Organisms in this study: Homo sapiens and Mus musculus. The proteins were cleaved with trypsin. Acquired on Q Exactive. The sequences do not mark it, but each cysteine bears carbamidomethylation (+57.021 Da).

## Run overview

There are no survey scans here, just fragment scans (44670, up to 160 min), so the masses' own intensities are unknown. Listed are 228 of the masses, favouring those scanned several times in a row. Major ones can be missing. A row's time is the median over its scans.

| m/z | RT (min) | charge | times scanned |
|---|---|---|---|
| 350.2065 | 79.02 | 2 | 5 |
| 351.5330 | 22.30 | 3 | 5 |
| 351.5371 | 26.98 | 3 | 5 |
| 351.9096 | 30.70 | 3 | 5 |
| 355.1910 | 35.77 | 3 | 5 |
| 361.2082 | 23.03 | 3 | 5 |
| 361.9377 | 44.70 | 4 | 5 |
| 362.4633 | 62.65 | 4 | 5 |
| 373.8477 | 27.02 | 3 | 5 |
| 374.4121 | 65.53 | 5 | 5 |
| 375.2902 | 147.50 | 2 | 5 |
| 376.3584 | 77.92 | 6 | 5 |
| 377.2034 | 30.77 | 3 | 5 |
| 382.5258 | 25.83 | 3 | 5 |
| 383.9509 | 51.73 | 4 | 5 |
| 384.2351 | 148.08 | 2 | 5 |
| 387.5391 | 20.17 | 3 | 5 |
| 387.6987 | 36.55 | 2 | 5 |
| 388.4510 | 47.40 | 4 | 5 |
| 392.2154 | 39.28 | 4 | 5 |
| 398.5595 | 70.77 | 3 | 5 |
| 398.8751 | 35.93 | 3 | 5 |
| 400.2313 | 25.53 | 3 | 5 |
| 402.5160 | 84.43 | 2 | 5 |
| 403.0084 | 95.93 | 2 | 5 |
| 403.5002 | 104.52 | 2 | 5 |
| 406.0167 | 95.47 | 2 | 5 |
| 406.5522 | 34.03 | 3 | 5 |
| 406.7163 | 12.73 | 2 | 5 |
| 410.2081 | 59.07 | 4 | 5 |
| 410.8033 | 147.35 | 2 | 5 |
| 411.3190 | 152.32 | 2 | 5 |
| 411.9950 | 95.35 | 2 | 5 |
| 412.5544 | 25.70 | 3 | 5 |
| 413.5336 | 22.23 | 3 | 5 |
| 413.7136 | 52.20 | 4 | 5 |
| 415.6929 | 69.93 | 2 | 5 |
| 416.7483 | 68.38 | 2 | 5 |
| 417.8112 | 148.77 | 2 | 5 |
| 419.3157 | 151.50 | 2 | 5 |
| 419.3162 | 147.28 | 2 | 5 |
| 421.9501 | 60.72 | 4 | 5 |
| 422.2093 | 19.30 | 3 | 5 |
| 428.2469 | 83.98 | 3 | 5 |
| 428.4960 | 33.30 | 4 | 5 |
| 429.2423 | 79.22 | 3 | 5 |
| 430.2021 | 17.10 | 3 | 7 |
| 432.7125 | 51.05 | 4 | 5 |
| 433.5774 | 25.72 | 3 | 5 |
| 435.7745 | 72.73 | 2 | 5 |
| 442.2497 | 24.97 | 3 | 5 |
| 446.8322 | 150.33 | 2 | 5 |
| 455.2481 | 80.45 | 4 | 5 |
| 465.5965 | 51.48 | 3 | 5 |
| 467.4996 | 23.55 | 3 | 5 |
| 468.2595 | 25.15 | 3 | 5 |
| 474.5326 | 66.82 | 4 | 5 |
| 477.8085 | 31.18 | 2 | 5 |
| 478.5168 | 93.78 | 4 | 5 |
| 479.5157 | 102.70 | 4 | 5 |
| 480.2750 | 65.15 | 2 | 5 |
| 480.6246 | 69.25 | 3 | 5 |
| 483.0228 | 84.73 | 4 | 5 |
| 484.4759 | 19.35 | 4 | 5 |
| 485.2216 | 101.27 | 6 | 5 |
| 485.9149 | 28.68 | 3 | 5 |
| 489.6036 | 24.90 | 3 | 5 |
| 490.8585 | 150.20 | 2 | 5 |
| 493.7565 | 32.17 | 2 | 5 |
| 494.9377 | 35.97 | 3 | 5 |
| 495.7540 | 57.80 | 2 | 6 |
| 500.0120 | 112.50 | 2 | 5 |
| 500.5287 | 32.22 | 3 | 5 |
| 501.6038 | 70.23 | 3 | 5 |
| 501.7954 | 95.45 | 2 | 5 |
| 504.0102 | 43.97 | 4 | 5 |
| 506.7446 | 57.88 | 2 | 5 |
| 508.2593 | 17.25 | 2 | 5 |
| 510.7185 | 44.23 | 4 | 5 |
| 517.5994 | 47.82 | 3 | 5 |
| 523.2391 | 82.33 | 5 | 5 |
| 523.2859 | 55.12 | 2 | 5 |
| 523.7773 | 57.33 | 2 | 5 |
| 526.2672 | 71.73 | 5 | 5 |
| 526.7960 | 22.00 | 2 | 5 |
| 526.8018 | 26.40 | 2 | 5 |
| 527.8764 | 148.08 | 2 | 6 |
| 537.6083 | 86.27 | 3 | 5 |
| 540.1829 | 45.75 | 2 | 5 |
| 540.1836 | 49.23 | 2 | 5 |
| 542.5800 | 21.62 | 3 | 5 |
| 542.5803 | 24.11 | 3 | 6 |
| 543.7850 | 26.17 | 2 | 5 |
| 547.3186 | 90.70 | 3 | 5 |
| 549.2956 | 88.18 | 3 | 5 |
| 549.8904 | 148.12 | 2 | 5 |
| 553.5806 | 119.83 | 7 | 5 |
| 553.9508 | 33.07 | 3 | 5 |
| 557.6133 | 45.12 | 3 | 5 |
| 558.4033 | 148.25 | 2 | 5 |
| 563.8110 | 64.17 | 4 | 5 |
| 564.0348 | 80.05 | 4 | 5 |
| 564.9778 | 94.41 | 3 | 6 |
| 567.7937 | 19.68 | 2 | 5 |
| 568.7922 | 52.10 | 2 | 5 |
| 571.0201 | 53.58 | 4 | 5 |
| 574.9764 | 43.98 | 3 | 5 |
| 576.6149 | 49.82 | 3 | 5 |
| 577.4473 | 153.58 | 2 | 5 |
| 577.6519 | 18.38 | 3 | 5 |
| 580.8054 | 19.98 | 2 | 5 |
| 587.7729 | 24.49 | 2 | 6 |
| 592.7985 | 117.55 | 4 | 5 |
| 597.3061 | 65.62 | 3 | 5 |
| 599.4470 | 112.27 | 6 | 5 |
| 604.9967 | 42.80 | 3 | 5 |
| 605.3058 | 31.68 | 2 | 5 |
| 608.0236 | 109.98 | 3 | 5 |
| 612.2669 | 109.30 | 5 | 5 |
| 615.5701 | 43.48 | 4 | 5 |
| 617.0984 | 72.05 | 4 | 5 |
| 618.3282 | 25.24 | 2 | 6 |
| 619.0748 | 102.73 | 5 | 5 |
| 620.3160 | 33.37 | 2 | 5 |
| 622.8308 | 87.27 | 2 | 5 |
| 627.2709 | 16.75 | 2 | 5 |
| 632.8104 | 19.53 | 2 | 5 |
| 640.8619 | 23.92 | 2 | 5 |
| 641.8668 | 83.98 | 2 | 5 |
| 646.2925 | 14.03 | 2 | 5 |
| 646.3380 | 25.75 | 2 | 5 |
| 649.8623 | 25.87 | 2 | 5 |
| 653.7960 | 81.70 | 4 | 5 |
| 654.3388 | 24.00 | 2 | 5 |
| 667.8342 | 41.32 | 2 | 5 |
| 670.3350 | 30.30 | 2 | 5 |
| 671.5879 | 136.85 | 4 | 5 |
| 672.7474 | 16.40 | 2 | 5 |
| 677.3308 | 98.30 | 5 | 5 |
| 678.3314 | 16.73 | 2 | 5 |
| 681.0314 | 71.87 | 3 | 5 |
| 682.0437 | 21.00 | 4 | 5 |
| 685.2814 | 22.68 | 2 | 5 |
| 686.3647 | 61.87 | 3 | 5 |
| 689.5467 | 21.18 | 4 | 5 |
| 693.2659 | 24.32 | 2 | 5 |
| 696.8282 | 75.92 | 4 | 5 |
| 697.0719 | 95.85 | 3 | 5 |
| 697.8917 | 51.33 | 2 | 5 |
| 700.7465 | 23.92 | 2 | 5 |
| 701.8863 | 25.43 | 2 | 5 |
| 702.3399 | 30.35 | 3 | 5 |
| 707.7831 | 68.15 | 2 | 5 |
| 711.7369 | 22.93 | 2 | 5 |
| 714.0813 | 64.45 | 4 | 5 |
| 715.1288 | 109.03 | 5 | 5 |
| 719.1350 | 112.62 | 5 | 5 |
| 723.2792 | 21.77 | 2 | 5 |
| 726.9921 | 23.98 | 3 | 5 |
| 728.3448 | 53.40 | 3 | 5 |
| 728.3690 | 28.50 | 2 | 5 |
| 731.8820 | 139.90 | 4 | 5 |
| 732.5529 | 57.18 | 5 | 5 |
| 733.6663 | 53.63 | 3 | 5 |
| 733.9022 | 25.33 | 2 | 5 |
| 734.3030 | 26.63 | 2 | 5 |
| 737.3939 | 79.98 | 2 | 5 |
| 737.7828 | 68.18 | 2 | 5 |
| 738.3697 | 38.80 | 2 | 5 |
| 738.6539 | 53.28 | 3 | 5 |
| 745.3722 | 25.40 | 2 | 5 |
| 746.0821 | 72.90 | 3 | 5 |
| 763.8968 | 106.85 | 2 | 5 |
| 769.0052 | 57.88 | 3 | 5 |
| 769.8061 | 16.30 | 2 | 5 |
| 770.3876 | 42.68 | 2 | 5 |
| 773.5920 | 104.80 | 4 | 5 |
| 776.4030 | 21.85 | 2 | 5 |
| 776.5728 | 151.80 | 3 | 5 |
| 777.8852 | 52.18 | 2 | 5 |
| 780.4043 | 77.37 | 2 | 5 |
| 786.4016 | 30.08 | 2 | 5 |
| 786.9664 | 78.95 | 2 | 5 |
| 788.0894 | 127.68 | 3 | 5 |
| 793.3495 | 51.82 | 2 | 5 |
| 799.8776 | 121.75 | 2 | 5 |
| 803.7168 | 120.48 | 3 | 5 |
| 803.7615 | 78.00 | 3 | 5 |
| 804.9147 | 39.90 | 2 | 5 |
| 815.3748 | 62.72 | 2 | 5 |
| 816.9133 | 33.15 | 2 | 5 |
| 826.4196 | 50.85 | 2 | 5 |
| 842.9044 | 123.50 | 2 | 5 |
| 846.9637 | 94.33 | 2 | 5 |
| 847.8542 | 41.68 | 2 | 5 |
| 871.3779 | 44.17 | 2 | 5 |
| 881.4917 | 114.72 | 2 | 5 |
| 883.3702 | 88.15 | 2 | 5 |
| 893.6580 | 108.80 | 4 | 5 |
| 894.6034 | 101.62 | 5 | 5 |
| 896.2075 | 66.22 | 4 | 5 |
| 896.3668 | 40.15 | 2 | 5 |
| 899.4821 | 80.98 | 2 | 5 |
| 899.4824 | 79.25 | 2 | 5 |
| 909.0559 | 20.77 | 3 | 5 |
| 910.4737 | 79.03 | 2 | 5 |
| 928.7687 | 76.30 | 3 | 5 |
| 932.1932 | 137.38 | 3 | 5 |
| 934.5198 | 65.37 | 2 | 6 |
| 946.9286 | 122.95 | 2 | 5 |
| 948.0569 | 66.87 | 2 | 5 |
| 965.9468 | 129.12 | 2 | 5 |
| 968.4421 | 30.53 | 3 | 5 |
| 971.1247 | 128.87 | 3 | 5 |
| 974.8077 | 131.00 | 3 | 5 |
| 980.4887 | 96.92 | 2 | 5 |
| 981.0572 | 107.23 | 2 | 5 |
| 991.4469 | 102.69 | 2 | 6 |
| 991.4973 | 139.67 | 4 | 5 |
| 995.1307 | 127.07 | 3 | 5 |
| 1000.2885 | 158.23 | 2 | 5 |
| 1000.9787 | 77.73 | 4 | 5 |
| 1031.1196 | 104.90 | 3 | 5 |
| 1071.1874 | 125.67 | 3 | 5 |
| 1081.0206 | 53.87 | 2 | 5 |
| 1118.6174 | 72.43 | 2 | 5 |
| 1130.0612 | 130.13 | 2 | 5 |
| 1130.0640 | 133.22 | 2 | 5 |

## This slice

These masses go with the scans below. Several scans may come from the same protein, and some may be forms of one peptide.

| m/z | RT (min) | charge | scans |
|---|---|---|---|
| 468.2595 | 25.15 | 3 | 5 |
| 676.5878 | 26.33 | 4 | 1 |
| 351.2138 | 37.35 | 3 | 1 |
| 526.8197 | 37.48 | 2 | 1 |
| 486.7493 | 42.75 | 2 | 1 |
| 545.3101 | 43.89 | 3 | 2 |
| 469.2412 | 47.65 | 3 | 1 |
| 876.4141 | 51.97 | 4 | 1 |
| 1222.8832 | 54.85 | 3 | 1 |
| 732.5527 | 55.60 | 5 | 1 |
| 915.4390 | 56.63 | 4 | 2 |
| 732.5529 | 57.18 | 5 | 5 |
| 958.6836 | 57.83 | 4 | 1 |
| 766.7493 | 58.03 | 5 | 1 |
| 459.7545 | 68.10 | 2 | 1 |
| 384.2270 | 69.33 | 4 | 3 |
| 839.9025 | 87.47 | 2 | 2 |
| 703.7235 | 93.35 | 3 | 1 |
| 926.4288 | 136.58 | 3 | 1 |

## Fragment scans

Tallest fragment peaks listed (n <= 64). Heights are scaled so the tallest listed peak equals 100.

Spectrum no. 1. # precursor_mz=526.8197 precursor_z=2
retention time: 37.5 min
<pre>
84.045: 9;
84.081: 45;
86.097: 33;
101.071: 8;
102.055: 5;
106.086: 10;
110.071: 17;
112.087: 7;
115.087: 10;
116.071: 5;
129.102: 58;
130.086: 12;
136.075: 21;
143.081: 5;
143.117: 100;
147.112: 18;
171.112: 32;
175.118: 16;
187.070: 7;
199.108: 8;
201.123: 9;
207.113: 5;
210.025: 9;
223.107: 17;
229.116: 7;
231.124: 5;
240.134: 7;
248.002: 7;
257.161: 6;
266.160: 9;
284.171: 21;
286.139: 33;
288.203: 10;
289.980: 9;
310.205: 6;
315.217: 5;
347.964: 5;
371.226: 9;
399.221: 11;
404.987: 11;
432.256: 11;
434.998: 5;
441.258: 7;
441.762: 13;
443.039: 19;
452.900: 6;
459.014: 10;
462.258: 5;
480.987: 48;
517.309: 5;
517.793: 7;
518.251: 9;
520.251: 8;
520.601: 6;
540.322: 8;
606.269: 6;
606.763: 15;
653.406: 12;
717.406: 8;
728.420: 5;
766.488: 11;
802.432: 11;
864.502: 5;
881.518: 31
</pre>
Possible identities: {"AVDLIQKHK as its M+1 isotope": 0.99}
Labelled peaks: 84.045 -> immonium Q-NH3, 84.081 -> immonium K-NH3, 86.097 -> immonium L/I, 101.071 -> immonium Q, 110.071 -> immonium H, 129.102 -> y(1)-H2O, 130.086 -> y(1)-NH3, 143.117 -> a(2), 147.112 -> y(1), 171.112 -> b(2), 201.123 -> internal DL-CO, 229.116 -> internal DL, 257.161 -> internal QK, 266.160 -> y(2)-H2O, 284.171 -> y(2), 286.139 -> b(3), 371.226 -> a(4), 399.221 -> b(4), 432.256 -> y(7)-H2O^2, 441.258 -> y(7)^2, 441.762 -> y(7)^2 13C, 517.309 -> parent-H2O^2, 540.322 -> y(4), 653.406 -> y(5), 766.488 -> y(6), 881.518 -> y(7)

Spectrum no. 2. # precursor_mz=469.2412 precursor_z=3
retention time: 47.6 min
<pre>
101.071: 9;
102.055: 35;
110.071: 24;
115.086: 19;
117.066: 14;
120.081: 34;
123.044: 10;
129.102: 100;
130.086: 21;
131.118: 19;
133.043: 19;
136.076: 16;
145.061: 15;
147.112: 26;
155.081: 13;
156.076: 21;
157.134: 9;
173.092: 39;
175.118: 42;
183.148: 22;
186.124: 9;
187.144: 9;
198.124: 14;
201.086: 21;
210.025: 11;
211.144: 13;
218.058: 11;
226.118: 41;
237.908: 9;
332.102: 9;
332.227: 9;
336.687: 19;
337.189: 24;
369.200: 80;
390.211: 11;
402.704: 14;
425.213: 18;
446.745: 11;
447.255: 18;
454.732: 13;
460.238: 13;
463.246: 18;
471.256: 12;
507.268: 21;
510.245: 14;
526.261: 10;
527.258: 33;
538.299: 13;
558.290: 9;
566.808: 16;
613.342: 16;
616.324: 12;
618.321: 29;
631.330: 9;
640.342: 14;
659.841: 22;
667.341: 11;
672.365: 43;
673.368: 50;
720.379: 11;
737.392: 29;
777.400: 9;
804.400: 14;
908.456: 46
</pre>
Possible identities: {"SGETVKHEISYR": 0.99}
Labelled peaks: 102.055 -> immonium E, 110.071 -> immonium H, 117.066 -> a(2), 136.076 -> immonium Y, 145.061 -> b(2), 175.118 -> y(1), 402.704 -> y(6)^2, 425.213 -> y(3), 526.261 -> b(10)-NH3^2, 538.299 -> y(4), 558.290 -> y(9)-NH3^2, 566.808 -> y(9)^2, 631.330 -> y(10)^2, 659.841 -> y(11)^2, 667.341 -> y(5), 804.400 -> y(6)
Probable co-eluting peptide: NKEVFIPQDGKK (3+, m/z 468.26): 147.112 -> y(1), 332.227 -> y(3), 447.255 -> y(4), 471.256 -> b(4), 618.321 -> b(5), 672.365 -> y(6)

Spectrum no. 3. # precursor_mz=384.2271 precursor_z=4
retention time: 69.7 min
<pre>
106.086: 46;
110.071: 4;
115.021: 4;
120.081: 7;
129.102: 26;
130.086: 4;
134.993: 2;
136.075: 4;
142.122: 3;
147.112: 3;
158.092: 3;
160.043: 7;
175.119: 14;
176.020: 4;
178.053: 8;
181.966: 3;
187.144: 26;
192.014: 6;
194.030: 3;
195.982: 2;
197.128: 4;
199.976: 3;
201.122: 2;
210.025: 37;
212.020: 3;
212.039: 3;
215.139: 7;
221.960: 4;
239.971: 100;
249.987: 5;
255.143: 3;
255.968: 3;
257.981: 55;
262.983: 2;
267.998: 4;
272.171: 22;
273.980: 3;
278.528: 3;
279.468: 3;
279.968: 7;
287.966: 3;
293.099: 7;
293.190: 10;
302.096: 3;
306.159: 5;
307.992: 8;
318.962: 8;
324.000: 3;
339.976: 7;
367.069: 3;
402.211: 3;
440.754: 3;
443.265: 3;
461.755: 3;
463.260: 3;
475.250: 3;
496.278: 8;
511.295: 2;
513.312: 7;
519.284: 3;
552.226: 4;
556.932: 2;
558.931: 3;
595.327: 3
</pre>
Possible identities: {"ITLSKHQNVQLPR": 0.99}
Labelled peaks: 110.071 -> immonium H, 158.092 -> y(1)-NH3, 175.119 -> y(1), 187.144 -> a(2), 197.128 -> b(2)-H2O, 215.139 -> b(2), 255.143 -> y(2)-NH3, 272.171 -> y(2), 461.755 -> b(8)^2, 496.278 -> y(8)^2, 511.295 -> b(9)^2, 513.312 -> y(4), 595.327 -> y(10)-NH3^2

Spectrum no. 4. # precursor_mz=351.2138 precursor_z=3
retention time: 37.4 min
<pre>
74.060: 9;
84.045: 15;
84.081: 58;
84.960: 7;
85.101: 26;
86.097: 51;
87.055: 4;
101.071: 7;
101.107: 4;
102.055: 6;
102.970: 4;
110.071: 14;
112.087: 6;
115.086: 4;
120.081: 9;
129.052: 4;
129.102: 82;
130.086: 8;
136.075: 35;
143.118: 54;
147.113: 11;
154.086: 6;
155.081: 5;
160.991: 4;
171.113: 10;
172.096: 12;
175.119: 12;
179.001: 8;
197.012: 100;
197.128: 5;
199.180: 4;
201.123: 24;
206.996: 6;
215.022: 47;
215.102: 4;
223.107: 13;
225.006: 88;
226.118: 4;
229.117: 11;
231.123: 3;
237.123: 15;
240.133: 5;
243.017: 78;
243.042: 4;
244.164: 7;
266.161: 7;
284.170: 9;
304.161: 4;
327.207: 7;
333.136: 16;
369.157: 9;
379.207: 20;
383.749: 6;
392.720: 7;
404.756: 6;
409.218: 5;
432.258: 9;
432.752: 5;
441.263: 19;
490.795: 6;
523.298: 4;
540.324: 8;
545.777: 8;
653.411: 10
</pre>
Possible identities: {"AVDLIQKHK": 0.99}
Labelled peaks: 74.060 -> y(1)^2, 84.045 -> immonium Q-NH3, 84.081 -> immonium K-NH3, 86.097 -> immonium L/I, 101.071 -> immonium Q, 101.107 -> immonium K, 110.071 -> immonium H, 129.102 -> y(1)-H2O, 130.086 -> y(1)-NH3, 143.118 -> a(2), 147.113 -> y(1), 171.113 -> b(2), 266.161 -> y(2)-H2O, 284.170 -> y(2), 327.207 -> y(5)^2, 383.749 -> y(6)^2, 432.258 -> y(7)-H2O^2, 432.752 -> y(7)-NH3^2, 441.263 -> y(7)^2, 490.795 -> y(8)^2, 523.298 -> y(4)-NH3, 540.324 -> y(4), 653.411 -> y(5)

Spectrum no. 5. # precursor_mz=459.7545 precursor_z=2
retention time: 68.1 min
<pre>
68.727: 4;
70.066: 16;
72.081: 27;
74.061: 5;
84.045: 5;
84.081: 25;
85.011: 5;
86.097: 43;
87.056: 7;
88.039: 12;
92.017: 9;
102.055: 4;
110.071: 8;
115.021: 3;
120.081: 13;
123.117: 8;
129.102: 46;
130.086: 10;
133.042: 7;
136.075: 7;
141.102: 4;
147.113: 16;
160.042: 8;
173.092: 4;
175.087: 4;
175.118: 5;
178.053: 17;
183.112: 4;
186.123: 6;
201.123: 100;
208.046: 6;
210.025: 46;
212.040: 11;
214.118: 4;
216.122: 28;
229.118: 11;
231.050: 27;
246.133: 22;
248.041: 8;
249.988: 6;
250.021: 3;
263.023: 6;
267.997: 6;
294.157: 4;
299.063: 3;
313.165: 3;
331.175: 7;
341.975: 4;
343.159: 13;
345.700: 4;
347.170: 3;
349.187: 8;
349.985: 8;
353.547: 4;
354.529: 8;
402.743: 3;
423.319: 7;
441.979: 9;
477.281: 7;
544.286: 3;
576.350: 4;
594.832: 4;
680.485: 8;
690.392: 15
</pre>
Possible identities: {"SSPAVSRSK": 0.35, "none of these": 0.65}
Labelled peaks: 70.066 -> immonium P, 72.081 -> immonium V, 84.081 -> immonium K-NH3, 129.102 -> y(1)-H2O, 130.086 -> y(1)-NH3, 147.113 -> y(1), 343.159 -> b(4), 477.281 -> y(4), 576.350 -> y(5)

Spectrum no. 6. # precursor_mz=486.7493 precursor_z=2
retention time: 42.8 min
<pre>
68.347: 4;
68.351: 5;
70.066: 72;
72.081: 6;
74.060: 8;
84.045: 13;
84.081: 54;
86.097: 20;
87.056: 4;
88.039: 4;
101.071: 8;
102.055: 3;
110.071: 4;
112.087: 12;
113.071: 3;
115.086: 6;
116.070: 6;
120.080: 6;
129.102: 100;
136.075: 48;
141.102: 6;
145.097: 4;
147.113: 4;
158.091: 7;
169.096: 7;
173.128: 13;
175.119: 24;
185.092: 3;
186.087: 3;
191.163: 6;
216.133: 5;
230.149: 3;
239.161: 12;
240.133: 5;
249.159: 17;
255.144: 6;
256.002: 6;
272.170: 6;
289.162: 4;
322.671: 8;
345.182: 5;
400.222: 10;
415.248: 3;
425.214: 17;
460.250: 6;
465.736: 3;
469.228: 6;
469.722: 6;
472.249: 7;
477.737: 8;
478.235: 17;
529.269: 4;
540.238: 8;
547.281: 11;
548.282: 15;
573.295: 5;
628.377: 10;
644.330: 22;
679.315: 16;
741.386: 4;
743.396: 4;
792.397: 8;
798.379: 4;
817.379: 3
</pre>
Possible identities: {"YLRDYSR": 0.90}
Labelled peaks: 86.097 -> immonium L/I, 88.039 -> immonium D, 112.087 -> immonium R-NH3, 136.075 -> immonium Y, 158.091 -> y(1)-NH3, 175.119 -> y(1), 249.159 -> a(2), 415.248 -> b(3)-H2O, 425.214 -> y(3), 477.737 -> parent-H2O^2, 478.235 -> parent-NH3^2, 540.238 -> y(4), 548.282 -> b(4), 679.315 -> y(5)-NH3, 792.397 -> y(6)-NH3, 798.379 -> b(6)

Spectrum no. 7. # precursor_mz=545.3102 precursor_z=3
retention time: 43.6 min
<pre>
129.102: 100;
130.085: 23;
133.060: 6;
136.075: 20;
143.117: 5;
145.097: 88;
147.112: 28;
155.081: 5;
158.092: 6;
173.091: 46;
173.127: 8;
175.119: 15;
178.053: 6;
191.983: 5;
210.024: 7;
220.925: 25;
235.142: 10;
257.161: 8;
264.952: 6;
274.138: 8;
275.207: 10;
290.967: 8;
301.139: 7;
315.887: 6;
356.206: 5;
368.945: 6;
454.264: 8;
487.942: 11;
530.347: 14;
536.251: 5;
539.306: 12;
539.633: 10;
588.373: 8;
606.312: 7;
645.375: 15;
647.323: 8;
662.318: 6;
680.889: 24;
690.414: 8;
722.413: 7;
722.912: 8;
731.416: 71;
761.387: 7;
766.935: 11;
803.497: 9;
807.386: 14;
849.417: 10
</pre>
Possible identities: {"TATADDKKLQSSLKK": 0.99}
Labelled peaks: 129.102 -> y(1)-H2O, 130.085 -> y(1)-NH3, 145.097 -> a(2), 147.112 -> y(1), 155.081 -> b(2)-H2O, 173.091 -> b(2), 274.138 -> b(3), 275.207 -> y(2), 454.264 -> y(12)^3, 530.347 -> y(9)^2, 539.306 -> parent-H2O^3, 539.633 -> parent-NH3^3, 645.375 -> y(11)^2, 680.889 -> y(12)^2, 690.414 -> y(6), 722.413 -> y(13)-H2O^2, 722.912 -> y(13)-H2O^2 13C, 731.416 -> y(13)^2, 766.935 -> y(14)^2, 803.497 -> y(7)

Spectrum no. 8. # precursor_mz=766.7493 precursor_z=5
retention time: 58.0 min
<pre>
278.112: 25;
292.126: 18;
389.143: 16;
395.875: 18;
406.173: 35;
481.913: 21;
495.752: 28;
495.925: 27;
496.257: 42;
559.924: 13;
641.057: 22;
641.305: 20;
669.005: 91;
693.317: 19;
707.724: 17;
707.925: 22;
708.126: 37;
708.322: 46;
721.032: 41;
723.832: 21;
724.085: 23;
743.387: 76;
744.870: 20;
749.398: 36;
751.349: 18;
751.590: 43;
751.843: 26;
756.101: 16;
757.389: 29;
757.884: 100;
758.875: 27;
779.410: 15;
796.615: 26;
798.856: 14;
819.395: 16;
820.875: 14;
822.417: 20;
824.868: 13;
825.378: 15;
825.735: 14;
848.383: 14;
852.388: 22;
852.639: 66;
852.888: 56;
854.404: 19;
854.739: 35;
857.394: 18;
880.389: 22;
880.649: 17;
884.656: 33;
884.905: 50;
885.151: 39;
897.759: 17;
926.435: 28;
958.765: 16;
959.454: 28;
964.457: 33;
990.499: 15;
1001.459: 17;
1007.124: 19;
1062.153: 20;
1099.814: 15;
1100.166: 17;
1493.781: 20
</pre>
Possible identities: {"NYQQNYQNSESGEKNEGSESAPEGQAQQRRPYR": 0.90}
Labelled peaks: 278.112 -> b(2), 389.143 -> b(3)-NH3, 406.173 -> b(3), 495.925 -> y(12)^3, 496.257 -> y(12)^3 13C, 743.387 -> y(12)^2, 822.417 -> y(14)^2, 854.404 -> y(23)^3, 854.739 -> y(23)^3 13C, 926.435 -> y(25)^3, 964.457 -> y(26)^3, 1007.124 -> y(27)^3

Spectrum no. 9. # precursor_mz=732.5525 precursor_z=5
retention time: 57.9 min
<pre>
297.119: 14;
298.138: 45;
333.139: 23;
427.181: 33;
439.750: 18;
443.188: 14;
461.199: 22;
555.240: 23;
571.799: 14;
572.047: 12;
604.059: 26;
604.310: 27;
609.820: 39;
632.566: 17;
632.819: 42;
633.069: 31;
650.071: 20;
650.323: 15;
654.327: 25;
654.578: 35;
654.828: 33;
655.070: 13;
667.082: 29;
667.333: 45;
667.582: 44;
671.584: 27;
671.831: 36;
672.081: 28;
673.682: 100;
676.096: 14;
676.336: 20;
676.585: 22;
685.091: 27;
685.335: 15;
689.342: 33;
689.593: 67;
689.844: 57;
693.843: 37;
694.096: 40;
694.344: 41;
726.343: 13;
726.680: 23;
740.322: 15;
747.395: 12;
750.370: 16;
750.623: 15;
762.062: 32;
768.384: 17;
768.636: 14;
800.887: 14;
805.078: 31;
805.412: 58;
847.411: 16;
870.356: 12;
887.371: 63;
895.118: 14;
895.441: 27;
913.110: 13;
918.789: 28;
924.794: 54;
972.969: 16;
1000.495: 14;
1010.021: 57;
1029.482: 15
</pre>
Possible identities: {"RRPENPKPQDGKETKAADPPAENSSAPEAEQGGAE": 0.60, "none of these": 0.40}
Labelled peaks: 298.138 -> internal PAE, 333.139 -> y(4), 427.181 -> internal PEAE, 439.750 -> b(7)^2, 443.188 -> y(5)-H2O, 461.199 -> y(5), 555.240 -> internal PEAEQ, 609.820 -> b(10)^2, 673.682 -> b(18)^3, 762.062 -> b(21)^3, 805.078 -> b(22)^3, 805.412 -> b(22)^3 13C, 887.371 -> y(9), 924.794 -> b(26)^3, 1010.021 -> b(18)^2

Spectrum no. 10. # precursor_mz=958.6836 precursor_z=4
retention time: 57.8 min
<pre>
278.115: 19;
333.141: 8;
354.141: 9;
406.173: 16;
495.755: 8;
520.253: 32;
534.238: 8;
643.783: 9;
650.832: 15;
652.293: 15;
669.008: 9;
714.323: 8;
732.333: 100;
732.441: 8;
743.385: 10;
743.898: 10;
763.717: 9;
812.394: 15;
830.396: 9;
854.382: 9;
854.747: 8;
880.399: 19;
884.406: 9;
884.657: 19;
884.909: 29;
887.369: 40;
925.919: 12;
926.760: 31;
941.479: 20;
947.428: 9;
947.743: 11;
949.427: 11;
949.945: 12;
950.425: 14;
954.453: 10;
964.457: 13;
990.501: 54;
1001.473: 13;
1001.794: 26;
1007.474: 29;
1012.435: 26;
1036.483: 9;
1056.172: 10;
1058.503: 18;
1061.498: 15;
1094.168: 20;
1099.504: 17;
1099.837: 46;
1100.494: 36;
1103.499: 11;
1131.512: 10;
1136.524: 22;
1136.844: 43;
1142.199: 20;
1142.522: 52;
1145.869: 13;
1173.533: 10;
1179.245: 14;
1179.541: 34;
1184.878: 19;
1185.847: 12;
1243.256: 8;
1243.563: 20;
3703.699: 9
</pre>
Possible identities: {"NYQQNYQNSESGEKNEGSESAPEGQAQQRRPYR as its M+2 isotope": 0.20, "NYQQNYQNSESGEKN(+0.98)EGSESAPEGQAQQRRPYR as its M+1 isotope": 0.10, "NYQQNYQN(+0.98)SESGEKNEGSESAPEGQAQQRRPYR as its M+1 isotope": 0.10, "NYQQN(+0.98)YQNSESGEKNEGSESAPEGQAQQRRPYR as its M+1 isotope": 0.10, "none of these": 0.50}
Labelled peaks (top candidate): 278.115 -> b(2), 406.173 -> b(3), 534.238 -> b(4), 743.385 -> y(12)^2, 964.457 -> y(26)^3, 1061.498 -> y(28)^3, 1099.504 -> y(29)^3, 1099.837 -> y(29)^3 13C, 1142.199 -> y(30)^3, 1184.878 -> y(31)^3

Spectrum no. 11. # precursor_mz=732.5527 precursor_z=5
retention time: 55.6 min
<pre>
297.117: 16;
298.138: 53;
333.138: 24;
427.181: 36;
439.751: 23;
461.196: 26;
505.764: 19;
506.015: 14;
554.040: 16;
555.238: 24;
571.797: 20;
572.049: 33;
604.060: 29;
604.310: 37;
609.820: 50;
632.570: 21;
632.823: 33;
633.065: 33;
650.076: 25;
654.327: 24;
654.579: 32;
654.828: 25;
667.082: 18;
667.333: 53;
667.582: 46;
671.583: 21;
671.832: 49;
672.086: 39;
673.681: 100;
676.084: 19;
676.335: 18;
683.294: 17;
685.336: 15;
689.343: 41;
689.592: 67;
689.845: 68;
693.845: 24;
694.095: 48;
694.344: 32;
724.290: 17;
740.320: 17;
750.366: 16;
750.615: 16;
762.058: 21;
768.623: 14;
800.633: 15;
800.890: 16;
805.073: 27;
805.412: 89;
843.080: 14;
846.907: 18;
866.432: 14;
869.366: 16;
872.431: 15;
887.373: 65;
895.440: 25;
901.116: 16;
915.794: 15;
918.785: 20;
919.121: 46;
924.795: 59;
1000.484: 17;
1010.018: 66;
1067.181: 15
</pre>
Possible identities: {"RRPENPKPQDGKETKAADPPAENSSAPEAEQGGAE": 0.90}
Labelled peaks: 298.138 -> internal PAE, 333.138 -> y(4), 427.181 -> internal PEAE, 439.751 -> b(7)^2, 461.196 -> y(5), 555.238 -> internal PEAEQ, 609.820 -> b(10)^2, 673.681 -> b(18)^3, 762.058 -> b(21)^3, 805.073 -> b(22)^3, 843.080 -> b(23)^3, 869.366 -> y(9)-H2O, 887.373 -> y(9), 901.116 -> b(25)^3, 924.795 -> b(26)^3, 1010.018 -> b(18)^2

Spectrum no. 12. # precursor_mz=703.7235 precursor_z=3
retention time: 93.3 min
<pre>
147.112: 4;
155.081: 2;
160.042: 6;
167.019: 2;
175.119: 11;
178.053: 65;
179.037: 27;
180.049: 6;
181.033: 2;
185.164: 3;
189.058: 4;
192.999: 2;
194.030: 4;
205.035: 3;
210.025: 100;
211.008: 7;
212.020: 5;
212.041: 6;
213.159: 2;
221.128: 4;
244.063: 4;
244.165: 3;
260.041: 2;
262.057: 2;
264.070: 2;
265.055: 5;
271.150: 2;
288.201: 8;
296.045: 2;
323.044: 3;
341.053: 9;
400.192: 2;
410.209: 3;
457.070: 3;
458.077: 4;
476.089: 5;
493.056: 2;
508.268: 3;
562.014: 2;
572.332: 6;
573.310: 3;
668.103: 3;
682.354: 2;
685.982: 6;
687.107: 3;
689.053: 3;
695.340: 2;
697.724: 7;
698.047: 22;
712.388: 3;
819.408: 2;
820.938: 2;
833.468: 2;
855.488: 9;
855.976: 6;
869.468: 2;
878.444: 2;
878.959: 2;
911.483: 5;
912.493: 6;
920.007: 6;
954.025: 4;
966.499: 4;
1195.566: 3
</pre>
Possible identities: {"NREPVQLETLSIRGNNIR": 0.90}
Labelled peaks: 175.119 -> y(1), 271.150 -> b(2), 288.201 -> y(2), 400.192 -> b(3), 572.332 -> y(10)^2, 573.310 -> y(5), 697.724 -> parent-H2O^3, 698.047 -> parent-NH3^3, 712.388 -> y(6)-NH3, 855.488 -> y(15)^2, 911.483 -> b(16)^2, 912.493 -> y(8)-NH3, 920.007 -> y(16)^2, 966.499 -> b(8)

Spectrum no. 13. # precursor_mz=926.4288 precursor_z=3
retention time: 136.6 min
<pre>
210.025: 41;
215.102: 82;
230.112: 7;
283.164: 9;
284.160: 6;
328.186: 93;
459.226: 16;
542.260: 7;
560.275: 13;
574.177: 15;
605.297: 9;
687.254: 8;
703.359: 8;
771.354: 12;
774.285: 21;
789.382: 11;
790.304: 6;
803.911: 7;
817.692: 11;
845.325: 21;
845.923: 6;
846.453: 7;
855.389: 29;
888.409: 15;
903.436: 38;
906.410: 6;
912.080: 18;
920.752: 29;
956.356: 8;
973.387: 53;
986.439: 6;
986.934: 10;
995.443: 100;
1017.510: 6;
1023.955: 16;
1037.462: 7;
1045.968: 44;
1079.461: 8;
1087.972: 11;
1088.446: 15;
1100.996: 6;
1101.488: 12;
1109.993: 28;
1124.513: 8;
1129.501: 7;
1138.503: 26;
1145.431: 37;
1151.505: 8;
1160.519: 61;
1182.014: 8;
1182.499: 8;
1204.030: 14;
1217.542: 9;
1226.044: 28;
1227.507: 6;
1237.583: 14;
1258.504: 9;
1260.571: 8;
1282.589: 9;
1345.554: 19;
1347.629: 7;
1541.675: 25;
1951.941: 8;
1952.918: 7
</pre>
Possible identities: unidentified

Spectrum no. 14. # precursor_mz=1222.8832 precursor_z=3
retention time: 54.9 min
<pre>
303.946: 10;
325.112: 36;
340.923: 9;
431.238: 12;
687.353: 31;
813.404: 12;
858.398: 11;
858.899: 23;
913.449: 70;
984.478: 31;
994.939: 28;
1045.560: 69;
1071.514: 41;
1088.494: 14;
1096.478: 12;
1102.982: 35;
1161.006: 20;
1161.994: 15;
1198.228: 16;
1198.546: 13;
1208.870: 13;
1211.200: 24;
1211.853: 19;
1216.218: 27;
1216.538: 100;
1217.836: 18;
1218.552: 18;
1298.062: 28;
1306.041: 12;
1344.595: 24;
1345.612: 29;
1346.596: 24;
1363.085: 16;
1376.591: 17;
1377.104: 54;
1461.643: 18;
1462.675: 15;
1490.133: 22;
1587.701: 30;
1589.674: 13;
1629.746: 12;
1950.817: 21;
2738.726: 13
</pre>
Possible identities: {"GPPRNYQQNYQN(+0.98)SESGEKNEGSESAPEGQAQQR as its M+1 isotope": 0.60, "GPPRNYQQNYQNSESGEKNEGSESAPEGQAQQR as its M+2 isotope": 0.25, "none of these": 0.15}
Labelled peaks (top candidate): 431.238 -> y(3), 687.353 -> y(6), 813.404 -> b(7), 858.398 -> y(16)^2, 858.899 -> y(16)^2 13C, 913.449 -> y(8), 984.478 -> y(9), 994.939 -> y(19)^2, 1071.514 -> y(10), 1102.982 -> y(21)^2, 1216.538 -> parent-H2O^3, 1218.552 -> b(10), 1298.062 -> b(23)^2, 1306.041 -> y(24)^2, 1344.595 -> y(13), 1363.085 -> y(25)^2, 1377.104 -> b(25)^2, 1461.643 -> b(12), 1490.133 -> b(27)^2, 1587.701 -> y(15), 1950.817 -> b(17)

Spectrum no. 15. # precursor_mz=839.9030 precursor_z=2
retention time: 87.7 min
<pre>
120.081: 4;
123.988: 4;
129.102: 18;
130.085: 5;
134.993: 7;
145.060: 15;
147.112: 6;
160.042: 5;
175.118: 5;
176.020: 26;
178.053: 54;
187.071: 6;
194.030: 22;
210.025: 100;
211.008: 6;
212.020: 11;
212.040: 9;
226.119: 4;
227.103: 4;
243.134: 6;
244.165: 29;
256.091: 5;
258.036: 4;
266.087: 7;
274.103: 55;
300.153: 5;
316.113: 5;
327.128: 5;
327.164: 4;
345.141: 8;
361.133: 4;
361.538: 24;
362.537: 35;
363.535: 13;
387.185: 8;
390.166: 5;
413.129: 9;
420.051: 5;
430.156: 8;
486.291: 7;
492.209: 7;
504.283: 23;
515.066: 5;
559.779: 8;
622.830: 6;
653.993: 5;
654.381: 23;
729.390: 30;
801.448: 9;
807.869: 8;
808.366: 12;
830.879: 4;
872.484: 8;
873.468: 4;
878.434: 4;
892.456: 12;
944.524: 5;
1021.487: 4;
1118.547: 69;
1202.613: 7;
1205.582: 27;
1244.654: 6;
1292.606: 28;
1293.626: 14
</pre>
Possible identities: unknown

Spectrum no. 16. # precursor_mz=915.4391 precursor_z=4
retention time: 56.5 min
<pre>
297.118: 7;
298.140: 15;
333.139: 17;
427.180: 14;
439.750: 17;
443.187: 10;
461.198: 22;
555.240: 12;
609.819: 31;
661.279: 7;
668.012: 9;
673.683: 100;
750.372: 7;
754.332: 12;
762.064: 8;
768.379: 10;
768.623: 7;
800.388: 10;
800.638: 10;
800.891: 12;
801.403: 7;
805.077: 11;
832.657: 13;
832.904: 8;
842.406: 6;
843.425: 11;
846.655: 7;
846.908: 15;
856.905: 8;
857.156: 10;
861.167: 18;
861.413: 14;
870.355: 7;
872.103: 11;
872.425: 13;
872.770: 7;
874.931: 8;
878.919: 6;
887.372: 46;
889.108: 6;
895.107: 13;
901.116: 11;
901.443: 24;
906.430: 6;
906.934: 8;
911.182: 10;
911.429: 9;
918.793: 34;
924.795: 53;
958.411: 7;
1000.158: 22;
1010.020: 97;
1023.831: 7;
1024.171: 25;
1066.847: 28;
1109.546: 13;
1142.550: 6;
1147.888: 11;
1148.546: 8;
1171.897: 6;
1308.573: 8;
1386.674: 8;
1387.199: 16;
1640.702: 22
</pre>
The same neutral mass as scan 11, in a different charge state. The peaks in common include scan 11's b(18)^3, b(21)^3, b(22)^3, b(25)^3, b(26)^3, y(4), y(5) and y(9).
Possible identities: {"RRPENPKPQDGKETKAADPPAENSSAPEAEQGGAE": 0.90}
Labelled peaks: 298.140 -> internal PAE, 333.139 -> y(4), 427.180 -> internal PEAE, 439.750 -> b(7)^2, 443.187 -> y(5)-H2O, 461.198 -> y(5), 555.240 -> internal PEAEQ, 609.819 -> b(10)^2, 661.279 -> y(7), 673.683 -> b(18)^3, 762.064 -> b(21)^3, 805.077 -> b(22)^3, 872.103 -> b(24)^3, 887.372 -> y(9), 901.116 -> b(25)^3, 901.443 -> b(25)^3 13C, 911.182 -> parent-NH3^4, 911.429 -> parent-NH3^4 13C, 924.795 -> b(26)^3, 958.411 -> y(10), 1000.158 -> b(28)^3, 1010.020 -> b(18)^2, 1023.831 -> b(29)^3, 1066.847 -> b(30)^3, 1109.546 -> b(31)^3, 1386.674 -> b(26)^2, 1640.702 -> y(17)

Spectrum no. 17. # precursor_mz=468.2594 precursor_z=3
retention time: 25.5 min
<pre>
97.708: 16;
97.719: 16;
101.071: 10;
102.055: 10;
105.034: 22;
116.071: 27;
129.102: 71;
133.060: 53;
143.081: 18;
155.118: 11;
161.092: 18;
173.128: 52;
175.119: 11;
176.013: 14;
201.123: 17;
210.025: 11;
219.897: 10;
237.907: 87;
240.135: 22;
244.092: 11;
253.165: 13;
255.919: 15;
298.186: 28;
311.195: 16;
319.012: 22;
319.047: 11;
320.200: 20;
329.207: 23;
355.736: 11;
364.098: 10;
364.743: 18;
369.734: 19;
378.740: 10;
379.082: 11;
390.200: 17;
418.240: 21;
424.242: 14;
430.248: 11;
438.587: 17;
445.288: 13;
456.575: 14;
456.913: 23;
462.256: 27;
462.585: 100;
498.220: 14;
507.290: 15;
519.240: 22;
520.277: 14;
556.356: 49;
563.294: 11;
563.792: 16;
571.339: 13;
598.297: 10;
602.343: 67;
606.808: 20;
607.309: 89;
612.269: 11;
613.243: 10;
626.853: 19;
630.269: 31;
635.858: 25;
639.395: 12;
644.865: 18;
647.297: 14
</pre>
Possible identities: {"LRGTKTVQEKEN": 0.99}
Labelled peaks: 101.071 -> immonium Q, 102.055 -> immonium E, 133.060 -> y(1), 244.092 -> y(2)-H2O, 253.165 -> b(2)-NH3, 320.200 -> b(6)-H2O^2, 329.207 -> b(6)^2, 369.734 -> b(7)-H2O^2, 378.740 -> b(7)^2, 390.200 -> y(3), 462.256 -> parent-H2O^3, 462.585 -> parent-NH3^3, 507.290 -> b(9)^2, 519.240 -> y(4), 556.356 -> b(5), 571.339 -> b(10)^2, 626.853 -> b(11)-H2O^2, 630.269 -> y(5)-NH3, 635.858 -> b(11)^2, 639.395 -> b(6)-H2O, 647.297 -> y(5)

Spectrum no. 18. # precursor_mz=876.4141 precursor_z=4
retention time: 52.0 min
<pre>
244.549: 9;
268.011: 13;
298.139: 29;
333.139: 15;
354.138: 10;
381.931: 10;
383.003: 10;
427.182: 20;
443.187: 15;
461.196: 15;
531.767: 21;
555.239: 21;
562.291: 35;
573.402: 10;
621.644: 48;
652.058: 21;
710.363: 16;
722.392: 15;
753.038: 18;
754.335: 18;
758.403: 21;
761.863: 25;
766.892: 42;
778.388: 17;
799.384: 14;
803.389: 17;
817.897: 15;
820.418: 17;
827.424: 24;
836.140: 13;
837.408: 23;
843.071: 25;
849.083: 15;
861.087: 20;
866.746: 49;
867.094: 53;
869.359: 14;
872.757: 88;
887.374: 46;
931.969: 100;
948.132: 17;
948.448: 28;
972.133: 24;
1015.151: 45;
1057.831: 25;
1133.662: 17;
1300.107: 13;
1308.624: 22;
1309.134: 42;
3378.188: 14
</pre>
Compared with scan 11, the neutral mass is about 156.10 Da lighter. Shared peaks include that scan's y(4), y(5) and y(9). Moved by the same mass, divided by the ion's charge: scan 11's b(10)^2 to 531.767 (b(9)^2 here), b(18)^2 to 931.969 (b(17)^2 here), b(18)^3 to 621.644 (b(17)^3 here), b(22)^3 to 753.038 (b(21)^3 here), b(25)^3 to 849.083 (b(24)^3 here).
Possible identities: {"RPENPKPQDGKETKAADPPAENSSAPEAEQGGAE": 0.90}
Labelled peaks: 298.139 -> internal PAE, 333.139 -> y(4), 427.182 -> internal PEAE, 443.187 -> y(5)-H2O, 461.196 -> y(5), 531.767 -> b(9)^2, 555.239 -> internal PEAEQ, 621.644 -> b(17)^3, 722.392 -> b(6), 753.038 -> b(21)^3, 849.083 -> b(24)^3, 869.359 -> y(9)-H2O, 872.757 -> b(25)^3, 887.374 -> y(9), 931.969 -> b(17)^2, 948.132 -> b(27)^3, 1300.107 -> b(25)-NH3^2, 1308.624 -> b(25)^2, 1309.134 -> b(25)^2 13C

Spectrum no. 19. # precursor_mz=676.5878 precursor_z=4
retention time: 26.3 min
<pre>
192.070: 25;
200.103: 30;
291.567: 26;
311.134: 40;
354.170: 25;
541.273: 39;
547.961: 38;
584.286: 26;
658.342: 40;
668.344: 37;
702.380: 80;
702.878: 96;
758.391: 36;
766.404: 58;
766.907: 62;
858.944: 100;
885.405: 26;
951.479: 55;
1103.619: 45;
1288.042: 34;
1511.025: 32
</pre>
Possible identities: {"AAQQAASSSGQGQQAQTPTGKQTDKTK": 0.60, "none of these": 0.40}
Labelled peaks: 200.103 -> internal AQ, 541.273 -> b(6), 658.342 -> y(12)-NH3^2, 702.380 -> y(13)^2, 702.878 -> y(13)^2 13C, 766.404 -> y(14)^2, 766.907 -> y(14)^2 13C, 858.944 -> y(16)^2, 951.479 -> y(18)^2, 1103.619 -> y(10)

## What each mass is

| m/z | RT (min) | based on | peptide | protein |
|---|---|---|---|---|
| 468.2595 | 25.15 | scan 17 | LRGTKTVQEKEN | RPL8 |
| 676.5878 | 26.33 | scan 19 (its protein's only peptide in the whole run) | AAQQAASSSGQGQQAQTPTGKQTDKTK (uncertain) | CSNK1A1, if the peptide is right (rests on one peptide) |
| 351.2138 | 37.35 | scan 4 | AVDLIQKHK | FEN1 |
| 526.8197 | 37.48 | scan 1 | AVDLIQKHK as its M+1 isotope | FEN1 |
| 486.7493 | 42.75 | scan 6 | YLRDYSR | CCT7 |
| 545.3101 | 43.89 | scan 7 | TATADDKKLQSSLKK | BTF3L4 |
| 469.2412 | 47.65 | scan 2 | SGETVKHEISYR | CASC3 |
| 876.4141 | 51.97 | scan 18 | RPENPKPQDGKETKAADPPAENSSAPEAEQGGAE | YBX1 |
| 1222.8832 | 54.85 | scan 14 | GPPRNYQQNYQN(+0.98)SESGEKNEGSESAPEGQAQQR as its M+1 isotope (uncertain) | YBX1 |
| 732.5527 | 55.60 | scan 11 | RRPENPKPQDGKETKAADPPAENSSAPEAEQGGAE | YBX1 |
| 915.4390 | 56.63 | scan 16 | RRPENPKPQDGKETKAADPPAENSSAPEAEQGGAE | YBX1 |
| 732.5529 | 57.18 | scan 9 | RRPENPKPQDGKETKAADPPAENSSAPEAEQGGAE (uncertain) | YBX1, if the peptide is right |
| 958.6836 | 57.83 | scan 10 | NYQQNYQNSESGEKNEGSESAPEGQAQQRRPYR as its M+2 isotope (only a guess) | YBX1, if the peptide is right |
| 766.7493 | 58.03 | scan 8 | NYQQNYQNSESGEKNEGSESAPEGQAQQRRPYR | YBX1 |
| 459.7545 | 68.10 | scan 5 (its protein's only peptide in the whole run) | SSPAVSRSK (only a guess) | DENND4C, if the peptide is right (rests on one peptide) |
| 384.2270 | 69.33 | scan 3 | ITLSKHQNVQLPR | PTBP1 |
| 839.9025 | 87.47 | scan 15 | no label | - |
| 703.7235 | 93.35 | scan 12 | NREPVQLETLSIRGNNIR | SNRPD1 |
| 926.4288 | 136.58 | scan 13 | no label | - |

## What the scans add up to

- Scans 8, 11, 14, 16 and 18: 4 peptides of Y-box-binding protein 1 (YBX1, P67809). These scans cover residues 153-189 and 290-324 of its 324 residues. Scans 9 and 10 may belong here too.